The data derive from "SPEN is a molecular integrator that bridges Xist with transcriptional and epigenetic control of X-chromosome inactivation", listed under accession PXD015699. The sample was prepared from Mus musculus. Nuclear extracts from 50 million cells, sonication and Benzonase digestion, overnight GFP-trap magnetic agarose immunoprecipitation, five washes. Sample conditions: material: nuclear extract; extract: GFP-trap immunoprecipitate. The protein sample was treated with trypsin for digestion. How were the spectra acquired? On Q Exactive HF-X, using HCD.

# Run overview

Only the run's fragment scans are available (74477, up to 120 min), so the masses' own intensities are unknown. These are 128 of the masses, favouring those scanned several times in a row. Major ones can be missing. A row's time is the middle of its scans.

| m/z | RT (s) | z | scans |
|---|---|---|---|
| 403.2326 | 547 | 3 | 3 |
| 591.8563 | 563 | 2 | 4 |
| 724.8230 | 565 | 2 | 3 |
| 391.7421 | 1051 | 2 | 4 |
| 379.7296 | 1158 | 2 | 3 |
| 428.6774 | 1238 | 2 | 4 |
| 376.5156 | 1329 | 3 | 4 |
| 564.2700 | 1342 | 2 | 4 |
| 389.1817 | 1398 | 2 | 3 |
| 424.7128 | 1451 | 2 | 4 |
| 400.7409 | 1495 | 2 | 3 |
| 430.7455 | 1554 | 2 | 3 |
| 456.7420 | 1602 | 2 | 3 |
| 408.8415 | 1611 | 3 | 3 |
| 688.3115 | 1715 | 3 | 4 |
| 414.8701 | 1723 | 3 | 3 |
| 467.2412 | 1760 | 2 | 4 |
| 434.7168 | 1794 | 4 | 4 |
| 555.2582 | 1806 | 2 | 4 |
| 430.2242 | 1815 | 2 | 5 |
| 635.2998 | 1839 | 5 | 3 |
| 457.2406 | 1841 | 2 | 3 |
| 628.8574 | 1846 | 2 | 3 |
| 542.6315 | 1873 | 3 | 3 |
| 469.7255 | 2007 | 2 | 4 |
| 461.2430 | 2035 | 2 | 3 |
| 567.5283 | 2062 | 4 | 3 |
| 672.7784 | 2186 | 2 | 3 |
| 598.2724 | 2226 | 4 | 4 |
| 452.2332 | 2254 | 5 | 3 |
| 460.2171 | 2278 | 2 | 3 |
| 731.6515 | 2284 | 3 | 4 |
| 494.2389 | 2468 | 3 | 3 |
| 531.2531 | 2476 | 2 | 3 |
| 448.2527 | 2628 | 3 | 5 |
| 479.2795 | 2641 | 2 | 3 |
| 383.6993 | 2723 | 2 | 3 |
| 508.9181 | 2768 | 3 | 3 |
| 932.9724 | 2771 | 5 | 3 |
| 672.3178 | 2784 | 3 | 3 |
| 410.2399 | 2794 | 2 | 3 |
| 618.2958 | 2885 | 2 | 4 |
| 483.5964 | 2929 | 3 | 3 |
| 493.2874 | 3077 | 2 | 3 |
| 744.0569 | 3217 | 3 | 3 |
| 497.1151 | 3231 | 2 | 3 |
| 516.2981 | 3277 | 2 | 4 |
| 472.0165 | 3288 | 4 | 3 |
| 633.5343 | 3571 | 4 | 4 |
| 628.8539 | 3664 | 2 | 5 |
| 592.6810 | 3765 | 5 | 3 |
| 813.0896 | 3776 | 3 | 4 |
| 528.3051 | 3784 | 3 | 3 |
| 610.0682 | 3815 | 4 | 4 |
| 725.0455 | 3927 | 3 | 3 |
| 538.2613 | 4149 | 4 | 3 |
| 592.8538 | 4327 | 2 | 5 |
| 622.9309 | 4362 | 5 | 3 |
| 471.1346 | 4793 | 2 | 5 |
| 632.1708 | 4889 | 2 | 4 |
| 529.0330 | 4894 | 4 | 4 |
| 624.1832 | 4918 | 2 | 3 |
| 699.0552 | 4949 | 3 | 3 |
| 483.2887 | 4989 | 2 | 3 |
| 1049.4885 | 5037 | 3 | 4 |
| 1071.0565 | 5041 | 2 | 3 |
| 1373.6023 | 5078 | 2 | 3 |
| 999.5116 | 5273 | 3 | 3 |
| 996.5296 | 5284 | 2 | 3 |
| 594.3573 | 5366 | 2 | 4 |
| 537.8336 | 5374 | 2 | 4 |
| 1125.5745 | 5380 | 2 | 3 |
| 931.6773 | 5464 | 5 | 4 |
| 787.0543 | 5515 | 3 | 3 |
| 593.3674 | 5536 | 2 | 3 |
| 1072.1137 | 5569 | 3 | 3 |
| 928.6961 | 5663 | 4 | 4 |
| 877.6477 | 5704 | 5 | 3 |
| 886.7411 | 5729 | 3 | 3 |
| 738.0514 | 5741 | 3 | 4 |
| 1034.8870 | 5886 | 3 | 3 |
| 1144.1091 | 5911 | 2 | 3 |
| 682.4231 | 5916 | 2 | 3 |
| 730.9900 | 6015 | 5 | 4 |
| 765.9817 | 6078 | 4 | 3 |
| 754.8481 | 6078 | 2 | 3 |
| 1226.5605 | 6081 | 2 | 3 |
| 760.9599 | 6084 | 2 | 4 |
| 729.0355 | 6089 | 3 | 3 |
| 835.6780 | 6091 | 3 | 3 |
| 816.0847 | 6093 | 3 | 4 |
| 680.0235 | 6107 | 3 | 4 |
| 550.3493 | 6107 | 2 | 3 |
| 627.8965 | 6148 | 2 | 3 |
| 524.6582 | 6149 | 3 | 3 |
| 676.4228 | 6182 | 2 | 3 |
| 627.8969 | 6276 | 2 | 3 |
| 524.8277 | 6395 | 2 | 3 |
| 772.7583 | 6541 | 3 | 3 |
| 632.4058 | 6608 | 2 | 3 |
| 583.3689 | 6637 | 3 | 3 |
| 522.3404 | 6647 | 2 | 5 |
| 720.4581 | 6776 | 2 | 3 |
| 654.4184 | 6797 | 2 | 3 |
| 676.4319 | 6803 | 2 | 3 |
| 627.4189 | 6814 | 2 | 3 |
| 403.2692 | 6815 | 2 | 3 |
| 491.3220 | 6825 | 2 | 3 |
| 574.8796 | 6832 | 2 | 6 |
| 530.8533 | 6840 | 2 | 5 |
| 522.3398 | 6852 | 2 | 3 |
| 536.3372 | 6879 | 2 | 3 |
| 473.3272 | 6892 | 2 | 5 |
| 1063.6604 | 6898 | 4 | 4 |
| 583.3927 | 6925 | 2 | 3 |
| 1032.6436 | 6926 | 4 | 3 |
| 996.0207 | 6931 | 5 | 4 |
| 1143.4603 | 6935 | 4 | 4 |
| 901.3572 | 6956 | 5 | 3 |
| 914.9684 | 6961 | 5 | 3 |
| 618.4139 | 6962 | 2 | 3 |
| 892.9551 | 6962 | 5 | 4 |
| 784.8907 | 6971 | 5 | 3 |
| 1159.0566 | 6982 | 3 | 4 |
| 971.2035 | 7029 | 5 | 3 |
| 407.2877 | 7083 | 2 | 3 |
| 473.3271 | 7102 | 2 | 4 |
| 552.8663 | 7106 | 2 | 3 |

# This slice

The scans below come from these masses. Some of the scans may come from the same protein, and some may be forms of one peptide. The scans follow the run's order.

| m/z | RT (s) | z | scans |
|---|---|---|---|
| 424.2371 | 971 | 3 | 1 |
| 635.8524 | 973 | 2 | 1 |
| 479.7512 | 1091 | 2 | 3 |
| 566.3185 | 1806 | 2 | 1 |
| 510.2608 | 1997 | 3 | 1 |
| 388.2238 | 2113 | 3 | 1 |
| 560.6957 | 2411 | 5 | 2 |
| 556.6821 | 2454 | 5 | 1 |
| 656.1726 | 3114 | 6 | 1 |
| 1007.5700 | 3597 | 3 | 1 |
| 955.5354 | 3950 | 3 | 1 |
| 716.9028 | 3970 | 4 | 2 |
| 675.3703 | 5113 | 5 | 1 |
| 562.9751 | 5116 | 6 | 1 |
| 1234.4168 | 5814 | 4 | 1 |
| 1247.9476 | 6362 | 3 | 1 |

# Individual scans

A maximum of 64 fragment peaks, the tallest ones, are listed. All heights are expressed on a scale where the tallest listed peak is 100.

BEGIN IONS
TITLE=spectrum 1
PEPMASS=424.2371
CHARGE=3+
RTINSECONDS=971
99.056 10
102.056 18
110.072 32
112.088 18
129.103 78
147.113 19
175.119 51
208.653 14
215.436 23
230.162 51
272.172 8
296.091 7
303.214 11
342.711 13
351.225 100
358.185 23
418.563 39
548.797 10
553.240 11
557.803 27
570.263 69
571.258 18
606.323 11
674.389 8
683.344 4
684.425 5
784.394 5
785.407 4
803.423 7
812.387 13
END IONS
Fragment annotation: 175.12 = y1, 230.16 = y3^2+, 351.23 = y5^2+, 557.80 = y9^2+, 358.19 = b3, 570.26 = b5, 683.34 = b6, 812.39 = b7, 548.80 = b9^2+, 342.71 = y5-NH3^2+, 553.24 = b5-NH3, 784.39 = a7, 418.56 = p-NH3^3+, 102.06 = immonium E, 112.09 = immonium R-NH3
Peptide: RSNPDLEKRR (confidence 99%)
Source protein: Krueppel-like factor 5 (Klf5, Q9Z0Z7)

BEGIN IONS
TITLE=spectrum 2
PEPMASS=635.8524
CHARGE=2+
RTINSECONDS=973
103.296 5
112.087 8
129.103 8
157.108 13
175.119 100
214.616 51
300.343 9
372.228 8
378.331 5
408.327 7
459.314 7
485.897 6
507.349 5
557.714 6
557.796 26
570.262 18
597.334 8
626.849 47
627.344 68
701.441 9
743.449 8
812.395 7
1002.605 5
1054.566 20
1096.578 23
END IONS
Same neutral mass as scan 1, at another charge and at about the same time. The peaks in common include that scan's b5, b7, y1 and y9^2+.
Fragment annotation: 175.12 = y1, 459.31 = y3, 701.44 = y5, 557.80 = y9^2+, 570.26 = b5, 812.40 = b7, 1096.58 = b9, 157.11 = y1-H2O, 626.85 = p-H2O^2+, 627.34 = p-NH3^2+, 112.09 = immonium R-NH3
Peptide: RSNPDLEKRR (confidence 90%)
Source protein: Krueppel-like factor 5 (Klf5, Q9Z0Z7)

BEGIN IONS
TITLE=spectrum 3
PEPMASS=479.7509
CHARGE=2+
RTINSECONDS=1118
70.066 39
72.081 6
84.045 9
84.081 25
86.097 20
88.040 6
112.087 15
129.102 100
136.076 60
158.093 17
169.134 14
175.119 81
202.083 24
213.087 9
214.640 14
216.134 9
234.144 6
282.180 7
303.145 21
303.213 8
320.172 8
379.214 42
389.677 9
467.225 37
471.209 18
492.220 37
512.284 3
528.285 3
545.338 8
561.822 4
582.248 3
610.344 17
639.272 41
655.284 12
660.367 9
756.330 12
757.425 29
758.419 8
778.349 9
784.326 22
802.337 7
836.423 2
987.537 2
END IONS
Fragment annotation: 175.12 = y1, 303.21 = y2, 545.34 = y4, 660.37 = y5, 757.43 = y6, 379.21 = y6^2+, 202.08 = b2, 158.09 = y1-NH3, 639.27 = b6-NH3, 70.07 = immonium P, 84.05 = immonium E-H2O, 84.08 = immonium K-NH3, 86.10 = immonium L/I, 88.04 = immonium D, 112.09 = immonium R-NH3
Peptide: SNPDLEKR (confidence 99%)
Source protein: Krueppel-like factor 5 (Klf5, Q9Z0Z7)
Probable second peptide in the scan: YRGDYER [z=2] - 320.17 = b2, 467.23 = y3, 492.22 = b4, 582.25 = y4, 655.28 = b5, 784.33 = b6

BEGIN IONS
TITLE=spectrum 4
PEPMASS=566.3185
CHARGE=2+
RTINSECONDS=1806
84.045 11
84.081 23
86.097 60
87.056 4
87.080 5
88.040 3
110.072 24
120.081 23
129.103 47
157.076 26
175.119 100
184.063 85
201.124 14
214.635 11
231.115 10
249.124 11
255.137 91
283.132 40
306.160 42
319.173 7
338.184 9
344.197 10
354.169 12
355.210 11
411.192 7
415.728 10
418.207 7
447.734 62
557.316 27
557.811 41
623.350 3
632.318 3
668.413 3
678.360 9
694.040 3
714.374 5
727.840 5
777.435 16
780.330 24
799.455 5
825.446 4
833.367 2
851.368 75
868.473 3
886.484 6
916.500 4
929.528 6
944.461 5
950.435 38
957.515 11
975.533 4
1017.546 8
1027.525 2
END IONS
Fragment annotation: 175.12 = y1, 678.36 = y6, 777.44 = y7, 355.21 = b3, 668.41 = b6, 799.46 = b7, 886.48 = b8, 957.52 = b9, 916.50 = y8-NH3, 1017.55 = y9-NH3, 338.18 = b3-NH3, 868.47 = b8-H2O, 929.53 = a9, 557.32 = p-H2O^2+, 557.81 = p-NH3^2+, 86.10 = immonium L/I
Peptide: PTRVLTMSAR (confidence 99%)
Source protein: Krueppel-like factor 5 (Klf5, Q9Z0Z7)

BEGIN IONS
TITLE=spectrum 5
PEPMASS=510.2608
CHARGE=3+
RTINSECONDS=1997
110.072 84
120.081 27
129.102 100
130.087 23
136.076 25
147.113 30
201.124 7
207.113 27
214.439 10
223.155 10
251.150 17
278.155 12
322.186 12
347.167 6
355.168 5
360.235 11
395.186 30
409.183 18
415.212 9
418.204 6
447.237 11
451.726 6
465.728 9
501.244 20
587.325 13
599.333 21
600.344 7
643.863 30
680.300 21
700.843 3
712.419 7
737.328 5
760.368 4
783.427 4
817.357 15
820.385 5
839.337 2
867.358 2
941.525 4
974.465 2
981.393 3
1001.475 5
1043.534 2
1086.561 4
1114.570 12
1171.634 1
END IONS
Fragment annotation: 147.11 = y1, 278.16 = y2, 415.21 = y3, 599.33 = y5, 712.42 = y6, 680.30 = b6, 817.36 = b7, 409.18 = b7^2+, 465.73 = b8^2+, 1001.48 = b9, 501.24 = b9^2+, 1114.57 = b10, 129.10 = y1-H2O, 130.09 = y1-NH3, 207.11 = a2, 223.16 = internal-HL-CO, 251.15 = internal-HL, 322.19 = internal-HLA, 110.07 = immonium H, 120.08 = immonium F
Peptide: SFSRSDHLALHMK (confidence 99%)
Source protein: Krueppel-like factor 5 (Klf5, Q9Z0Z7)

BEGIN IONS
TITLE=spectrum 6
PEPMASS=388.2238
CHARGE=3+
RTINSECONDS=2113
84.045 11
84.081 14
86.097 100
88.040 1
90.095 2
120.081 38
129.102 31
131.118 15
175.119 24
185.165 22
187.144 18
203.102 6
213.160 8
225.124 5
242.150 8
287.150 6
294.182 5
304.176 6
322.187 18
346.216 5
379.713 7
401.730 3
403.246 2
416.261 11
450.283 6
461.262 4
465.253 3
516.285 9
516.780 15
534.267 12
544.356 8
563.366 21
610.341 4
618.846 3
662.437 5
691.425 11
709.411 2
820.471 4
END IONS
Fragment annotation: 175.12 = y1, 416.26 = y3, 544.36 = y4, 691.43 = y5, 346.22 = y5^2+, 820.47 = y6, 461.26 = y7^2+, 242.15 = b2, 401.73 = y6-H2O^2+, 516.29 = y8-H2O^2+, 516.78 = y8-NH3^2+, 225.12 = b2-NH3, 84.05 = immonium E-H2O, 84.08 = immonium K-NH3, 86.10 = immonium L/I, 120.08 = immonium F
Peptide: IQTEFKQLR (confidence 99%)
Source protein: Tripartite motif-containing protein 6 (Trim6, Q8BGE7)

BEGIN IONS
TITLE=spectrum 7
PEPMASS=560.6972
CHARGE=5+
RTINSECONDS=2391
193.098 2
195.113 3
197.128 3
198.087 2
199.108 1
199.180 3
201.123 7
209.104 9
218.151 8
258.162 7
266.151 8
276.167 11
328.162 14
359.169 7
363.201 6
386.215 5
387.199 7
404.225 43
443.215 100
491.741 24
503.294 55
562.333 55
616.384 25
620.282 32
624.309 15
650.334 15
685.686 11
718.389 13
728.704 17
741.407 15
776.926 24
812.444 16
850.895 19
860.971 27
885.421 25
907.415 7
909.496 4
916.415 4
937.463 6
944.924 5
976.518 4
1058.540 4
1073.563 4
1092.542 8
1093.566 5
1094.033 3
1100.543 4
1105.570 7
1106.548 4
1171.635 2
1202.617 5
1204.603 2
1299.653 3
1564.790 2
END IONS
Fragment annotation: 276.17 = y2, 404.23 = y3, 503.29 = y4, 616.38 = y5, 1058.54 = y9, 1171.64 = y10, 741.41 = y13^2+, 776.93 = y14^2+, 812.44 = y15^2+, 860.97 = y16^2+, 909.50 = y17^2+, 209.10 = b2, 620.28 = b5, 359.17 = b6^2+, 885.42 = b8, 443.22 = b8^2+, 491.74 = b9^2+, 328.16 = b9^3+, 624.31 = b12^2+, 685.69 = b20^3+, 1092.54 = b21^2+, 728.70 = b21^3+, 386.22 = y3-H2O, 387.20 = y3-NH3, 195.11 = internal-PP, 266.15 = internal-PPA, 363.20 = internal-PPAP
Peptide: HAHHHPPAPPPAAGPRLPSEELVQTR (confidence 99%)
Source protein: Krueppel-like factor 5 (Klf5, Q9Z0Z7)

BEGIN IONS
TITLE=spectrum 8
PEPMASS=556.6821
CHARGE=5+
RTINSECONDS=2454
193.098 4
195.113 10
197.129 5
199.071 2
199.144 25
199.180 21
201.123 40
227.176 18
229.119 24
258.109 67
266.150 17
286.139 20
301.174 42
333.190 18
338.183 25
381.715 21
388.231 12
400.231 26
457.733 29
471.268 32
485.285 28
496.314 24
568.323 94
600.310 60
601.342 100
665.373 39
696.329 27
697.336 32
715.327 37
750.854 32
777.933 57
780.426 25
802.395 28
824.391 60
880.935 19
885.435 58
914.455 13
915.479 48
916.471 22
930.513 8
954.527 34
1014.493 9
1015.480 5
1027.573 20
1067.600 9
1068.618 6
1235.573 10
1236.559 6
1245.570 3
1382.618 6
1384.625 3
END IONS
Fragment annotation: 400.23 = y4, 471.27 = y5, 568.32 = y6, 665.37 = y7, 333.19 = y7^2+, 381.72 = y8^2+, 930.51 = y10, 1027.57 = y11, 258.11 = b3, 266.15 = internal-PPA
Peptide: DAALFSGDDLKHAHHHPPAPPPAAGPR (confidence 90%)
Source protein: Krueppel-like factor 5 (Klf5, Q9Z0Z7)

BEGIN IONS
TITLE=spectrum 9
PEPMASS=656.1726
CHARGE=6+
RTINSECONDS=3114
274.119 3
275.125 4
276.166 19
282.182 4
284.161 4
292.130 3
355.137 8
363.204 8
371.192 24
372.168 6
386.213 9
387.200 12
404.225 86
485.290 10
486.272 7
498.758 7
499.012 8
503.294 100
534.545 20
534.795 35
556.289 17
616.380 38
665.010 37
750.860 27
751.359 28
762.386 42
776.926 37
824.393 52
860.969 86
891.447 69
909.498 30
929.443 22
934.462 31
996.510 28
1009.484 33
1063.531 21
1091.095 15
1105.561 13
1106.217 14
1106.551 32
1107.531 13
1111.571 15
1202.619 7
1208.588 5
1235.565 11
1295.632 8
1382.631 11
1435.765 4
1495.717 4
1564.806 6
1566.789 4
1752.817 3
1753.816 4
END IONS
Compared with scan 7, the neutral mass is about 1132.54 Da heavier. Shared peaks include scan 7's y2, y3, y4, y5, y14^2+, y16^2+ and y17^2+. Moved by the same mass, divided by the ion's charge: that scan's b5 to 1752.82 (b16 here), b8^2+ to 1009.48 (b19^2+ here), b21^3+ to 1106.22 (b32^3+ here).
Fragment annotation: 276.17 = y2, 404.23 = y3, 503.29 = y4, 616.38 = y5, 776.93 = y14^2+, 860.97 = y16^2+, 909.50 = y17^2+, 371.19 = b4, 1752.82 = b16, 1009.48 = b19^2+, 1106.22 = b32^3+, 386.21 = y3-H2O, 387.20 = y3-NH3, 486.27 = y4-NH3, 274.12 = internal-FSG-H2O, 275.13 = internal-HH, 292.13 = internal-FSG, 363.20 = internal-PPAP, 1106.55 = b32^3+ isotope, 1753.82 = b16 isotope
Peptide: DAALFSGDDLKHAHHHPPAPPPAAGPRLPSEELVQTR (confidence 90%)
Source protein: Krueppel-like factor 5 (Klf5, Q9Z0Z7)

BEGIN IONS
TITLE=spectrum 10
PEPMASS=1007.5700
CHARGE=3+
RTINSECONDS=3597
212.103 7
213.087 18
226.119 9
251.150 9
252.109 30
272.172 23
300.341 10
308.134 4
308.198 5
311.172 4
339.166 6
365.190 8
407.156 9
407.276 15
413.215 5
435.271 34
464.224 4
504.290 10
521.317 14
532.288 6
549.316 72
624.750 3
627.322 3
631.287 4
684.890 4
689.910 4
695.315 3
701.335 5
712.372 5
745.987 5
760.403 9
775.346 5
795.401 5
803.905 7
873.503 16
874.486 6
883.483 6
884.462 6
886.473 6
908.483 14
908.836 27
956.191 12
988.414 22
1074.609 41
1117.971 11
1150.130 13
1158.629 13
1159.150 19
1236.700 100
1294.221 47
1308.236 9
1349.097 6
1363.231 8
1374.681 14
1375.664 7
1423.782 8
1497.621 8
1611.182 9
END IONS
Fragment annotation: 684.89 = y11^2+, 883.48 = y15^2+, 1074.61 = y19^2+, 1236.70 = y22^2+, 435.27 = b4, 549.32 = b5, 760.40 = b7, 873.50 = b8, 1423.78 = b26^2+, 874.49 = y15-H2O^2+, 532.29 = b5-NH3, 407.28 = a4, 521.32 = a5, 308.20 = internal-LPP, 311.17 = internal-PVN, 365.19 = internal-IHN
Peptide: LAIHNPNLPATLPVNSPTLPPVRYNRR (confidence 90%)
Source protein: Krueppel-like factor 5 (Klf5, Q9Z0Z7)

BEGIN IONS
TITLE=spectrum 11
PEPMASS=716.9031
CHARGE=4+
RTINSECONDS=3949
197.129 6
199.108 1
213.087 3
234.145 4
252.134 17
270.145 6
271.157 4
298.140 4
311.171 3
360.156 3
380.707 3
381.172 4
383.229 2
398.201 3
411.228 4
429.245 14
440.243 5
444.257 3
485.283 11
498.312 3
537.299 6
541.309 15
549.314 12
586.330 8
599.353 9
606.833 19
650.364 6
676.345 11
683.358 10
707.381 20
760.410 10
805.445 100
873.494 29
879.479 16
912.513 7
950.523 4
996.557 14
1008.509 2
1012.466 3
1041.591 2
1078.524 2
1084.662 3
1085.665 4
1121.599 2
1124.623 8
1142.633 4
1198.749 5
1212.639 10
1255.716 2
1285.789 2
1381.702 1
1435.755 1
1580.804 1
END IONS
Compared with scan 10, the neutral mass is about 156.10 Da lighter. Recurring here: that scan's b5, b7 and b8. Moved by the same mass, divided by the ion's charge: that scan's y15^2+ to 805.45 (y14^2+ here), y19^2+ to 996.56 (y18^2+ here).
Fragment annotation: 650.36 = y11^2+, 805.45 = y14^2+, 537.30 = y14^3+, 912.51 = y16^2+, 996.56 = y18^2+, 549.31 = b5, 760.41 = b7, 380.71 = b7^2+, 873.49 = b8, 1041.59 = b10, 1142.63 = b11, 1255.72 = b12, 1124.62 = b11-H2O, 197.13 = internal-PV, 199.11 = internal-PT, 252.13 = internal-PAT-H2O, 270.15 = internal-PAT, 311.17 = internal-PVN, 383.23 = internal-LPAT, 398.20 = internal-PVNS
Peptide: LAIHNPNLPATLPVNSPTLPPVRYNR (confidence 90%)
Source protein: Krueppel-like factor 5 (Klf5, Q9Z0Z7)
Probable second peptide in the scan: LEEERHTLITEMVALNPDFKPPADYKPPATR [z=5] - 444.26 = y4, 541.31 = y5, 1008.51 = b8, 1121.60 = b9, 1212.64 = y11

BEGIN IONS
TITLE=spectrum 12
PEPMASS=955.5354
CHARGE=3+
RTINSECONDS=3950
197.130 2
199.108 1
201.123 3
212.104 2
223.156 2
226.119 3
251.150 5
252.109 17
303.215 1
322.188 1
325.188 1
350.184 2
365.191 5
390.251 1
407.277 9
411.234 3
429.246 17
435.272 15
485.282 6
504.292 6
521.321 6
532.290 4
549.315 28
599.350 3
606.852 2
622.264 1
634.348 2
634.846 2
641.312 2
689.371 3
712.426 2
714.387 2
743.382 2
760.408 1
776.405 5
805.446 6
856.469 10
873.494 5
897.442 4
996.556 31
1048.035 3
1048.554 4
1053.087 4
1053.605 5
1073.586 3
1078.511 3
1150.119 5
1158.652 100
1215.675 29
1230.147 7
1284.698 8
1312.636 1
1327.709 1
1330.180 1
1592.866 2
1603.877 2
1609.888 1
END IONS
The same neutral mass as scan 11, in a different charge state and at about the same time. The peaks in common include that scan's b5, b7, b8, y14^2+ and y18^2+.
Fragment annotation: 606.85 = y10^2+, 1609.89 = y14, 805.45 = y14^2+, 996.56 = y18^2+, 1053.09 = y19^2+, 1158.65 = y21^2+, 1215.68 = y22^2+, 435.27 = b4, 549.32 = b5, 760.41 = b7, 873.49 = b8, 1592.87 = y14-NH3, 1150.12 = y21-NH3^2+, 532.29 = b5-NH3, 743.38 = b7-NH3, 856.47 = b8-NH3, 407.28 = a4, 521.32 = a5, 197.13 = internal-PV, 199.11 = internal-PT, 212.10 = internal-NP, 223.16 = internal-IH-CO, 251.15 = internal-IH, 252.11 = internal-HN, 322.19 = internal-AIH, 325.19 = internal-PNL, 365.19 = internal-IHN
Peptide: LAIHNPNLPATLPVNSPTLPPVRYNR (confidence 60%)
Source protein: Krueppel-like factor 5 (Klf5, Q9Z0Z7), if the peptide is right

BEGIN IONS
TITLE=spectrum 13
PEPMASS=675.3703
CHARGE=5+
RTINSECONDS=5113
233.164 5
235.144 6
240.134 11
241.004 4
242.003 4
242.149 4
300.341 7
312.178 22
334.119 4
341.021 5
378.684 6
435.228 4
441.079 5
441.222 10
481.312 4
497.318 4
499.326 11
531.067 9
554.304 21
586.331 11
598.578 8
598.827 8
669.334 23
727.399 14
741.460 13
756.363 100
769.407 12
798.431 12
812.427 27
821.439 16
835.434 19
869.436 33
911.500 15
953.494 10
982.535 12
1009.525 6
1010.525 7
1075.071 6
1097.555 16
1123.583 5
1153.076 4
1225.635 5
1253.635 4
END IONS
Fragment annotation: 312.18 = y2, 441.22 = y3, 554.30 = y4, 669.33 = y5, 756.36 = y6, 378.68 = y6^2+, 869.44 = y7, 435.23 = y7^2+, 982.54 = y8, 1097.56 = y9, 1225.64 = y10, 953.49 = y16^2+, 835.43 = y22^3+, 499.33 = b5, 741.46 = b7, 812.43 = y14-NH3^2+, 481.31 = b5-H2O, 1009.53 = b19-NH3^2+
Peptide: KGLSIIEKAEGDLIHQSQSLKDLISDLEHR (confidence 90%)
Source protein: Tripartite motif-containing protein 6 (Trim6, Q8BGE7)

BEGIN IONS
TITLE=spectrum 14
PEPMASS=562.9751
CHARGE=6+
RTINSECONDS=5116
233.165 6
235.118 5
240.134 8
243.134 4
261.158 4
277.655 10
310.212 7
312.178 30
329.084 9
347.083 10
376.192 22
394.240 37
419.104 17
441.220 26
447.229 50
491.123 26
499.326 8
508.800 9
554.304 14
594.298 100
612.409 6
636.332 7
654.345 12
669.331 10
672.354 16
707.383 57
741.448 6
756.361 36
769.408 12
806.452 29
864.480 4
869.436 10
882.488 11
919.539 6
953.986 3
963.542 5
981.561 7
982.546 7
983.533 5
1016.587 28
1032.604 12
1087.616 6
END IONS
Same neutral mass as scan 13, at another charge and at about the same time. The peaks in common include that scan's b7, y2, y3, y4, y5, y6, y7 and y8.
Fragment annotation: 312.18 = y2, 441.22 = y3, 554.30 = y4, 277.66 = y4^2+, 669.33 = y5, 756.36 = y6, 869.44 = y7, 982.55 = y8, 499.33 = b5, 612.41 = b6, 741.45 = b7
Peptide: KGLSIIEKAEGDLIHQSQSLKDLISDLEHR (confidence 90%)
Source protein: Tripartite motif-containing protein 6 (Trim6, Q8BGE7)

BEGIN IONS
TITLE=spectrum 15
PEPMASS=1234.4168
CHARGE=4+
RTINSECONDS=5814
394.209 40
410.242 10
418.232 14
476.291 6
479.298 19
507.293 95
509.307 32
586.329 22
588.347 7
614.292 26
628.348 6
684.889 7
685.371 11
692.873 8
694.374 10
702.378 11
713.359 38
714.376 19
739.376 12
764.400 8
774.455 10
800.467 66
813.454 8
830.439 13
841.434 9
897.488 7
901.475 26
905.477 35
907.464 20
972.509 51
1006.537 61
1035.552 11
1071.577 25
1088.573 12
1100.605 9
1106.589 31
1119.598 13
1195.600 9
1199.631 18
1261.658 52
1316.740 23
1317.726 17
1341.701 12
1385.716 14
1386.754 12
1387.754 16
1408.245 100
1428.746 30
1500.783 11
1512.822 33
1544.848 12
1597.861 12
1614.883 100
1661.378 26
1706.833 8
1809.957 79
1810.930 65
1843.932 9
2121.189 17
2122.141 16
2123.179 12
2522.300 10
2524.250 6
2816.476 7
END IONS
Fragment annotation: nothing assigned
Peptide: no confident match

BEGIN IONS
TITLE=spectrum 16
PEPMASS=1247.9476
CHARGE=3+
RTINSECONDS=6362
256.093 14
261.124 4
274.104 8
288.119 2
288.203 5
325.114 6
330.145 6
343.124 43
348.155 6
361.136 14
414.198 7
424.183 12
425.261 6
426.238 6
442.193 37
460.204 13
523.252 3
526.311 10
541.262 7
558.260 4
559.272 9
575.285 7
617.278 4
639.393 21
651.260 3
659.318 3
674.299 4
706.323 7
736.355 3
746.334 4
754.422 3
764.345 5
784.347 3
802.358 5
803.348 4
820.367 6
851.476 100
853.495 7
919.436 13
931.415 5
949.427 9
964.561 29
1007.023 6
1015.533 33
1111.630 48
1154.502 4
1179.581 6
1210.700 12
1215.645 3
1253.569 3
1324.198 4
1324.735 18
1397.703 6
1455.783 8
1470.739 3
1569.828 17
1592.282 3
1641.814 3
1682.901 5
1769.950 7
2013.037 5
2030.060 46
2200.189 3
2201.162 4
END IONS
Fragment annotation: 288.20 = y2, 425.26 = y3, 526.31 = y4, 639.39 = y5, 754.42 = y6, 851.48 = y7, 426.24 = y7^2+, 964.56 = y8, 1111.63 = y9, 1210.70 = y10, 1324.74 = y11, 1455.78 = y12, 1569.83 = y13, 1682.90 = y14, 1769.95 = y15, 2030.06 = y17, 1015.53 = y17^2+, 1470.74 = y25^2+, 1592.28 = y27^2+, 1641.81 = y28^2+, 274.10 = b3, 361.14 = b4, 460.20 = b5, 559.27 = b6, 674.30 = b7, 802.36 = b8, 949.43 = b9, 2013.04 = y17-NH3, 1007.02 = y17-NH3^2+, 256.09 = b3-H2O, 343.12 = b4-H2O, 442.19 = b5-H2O, 541.26 = b6-H2O, 784.35 = b8-H2O, 931.42 = b9-H2O, 261.12 = internal-PY, 288.12 = internal-TEG, 330.15 = internal-PYS-H2O, 348.16 = internal-PYS, 575.29 = internal-PYSIN, 706.32 = internal-PYSINM
Peptide: DSASVVDQFFTDTEGIPYSINMNVFLPDITHLR (confidence 99%)
Source protein: Krueppel-like factor 5 (Klf5, Q9Z0Z7)

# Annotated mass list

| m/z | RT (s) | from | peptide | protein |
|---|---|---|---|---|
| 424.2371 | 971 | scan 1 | RSNPDLEKRR | Klf5 |
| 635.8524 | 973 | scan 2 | RSNPDLEKRR | Klf5 |
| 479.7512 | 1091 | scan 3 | SNPDLEKR | Klf5 |
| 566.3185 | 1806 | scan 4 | PTRVLTMSAR | Klf5 |
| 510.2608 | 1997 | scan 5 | SFSRSDHLALHMK | Klf5 |
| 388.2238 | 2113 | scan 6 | IQTEFKQLR | Trim6 |
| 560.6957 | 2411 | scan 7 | HAHHHPPAPPPAAGPRLPSEELVQTR | Klf5 |
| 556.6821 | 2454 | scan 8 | DAALFSGDDLKHAHHHPPAPPPAAGPR | Klf5 |
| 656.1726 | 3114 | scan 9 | DAALFSGDDLKHAHHHPPAPPPAAGPRLPSEELVQTR | Klf5 |
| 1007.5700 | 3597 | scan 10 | LAIHNPNLPATLPVNSPTLPPVRYNRR | Klf5 |
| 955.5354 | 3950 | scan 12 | LAIHNPNLPATLPVNSPTLPPVRYNR (uncertain) | Klf5, if the peptide is right |
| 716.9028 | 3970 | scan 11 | LAIHNPNLPATLPVNSPTLPPVRYNR | Klf5 |
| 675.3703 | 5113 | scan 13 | KGLSIIEKAEGDLIHQSQSLKDLISDLEHR | Trim6 |
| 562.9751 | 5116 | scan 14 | KGLSIIEKAEGDLIHQSQSLKDLISDLEHR | Trim6 |
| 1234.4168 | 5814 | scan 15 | unlabelled | - |
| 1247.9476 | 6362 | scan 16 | DSASVVDQFFTDTEGIPYSINMNVFLPDITHLR | Klf5 |

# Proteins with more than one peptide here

- Scans 1, 2, 3, 4, 5, 7, 8, 9, 10, 11 and 16: 10 peptides of Krueppel-like factor 5 (Klf5, Q9Z0Z7). These scans cover residues 2-11, 42-78, 104-136, 325-360 and 430-442 of its 446 residues. Scan 12 may belong here too.
- Scans 6, 13 and 14: 2 peptides of Tripartite motif-containing protein 6 (Trim6, Q8BGE7). These scans cover residues 183-191 and 211-240 of its 488 residues.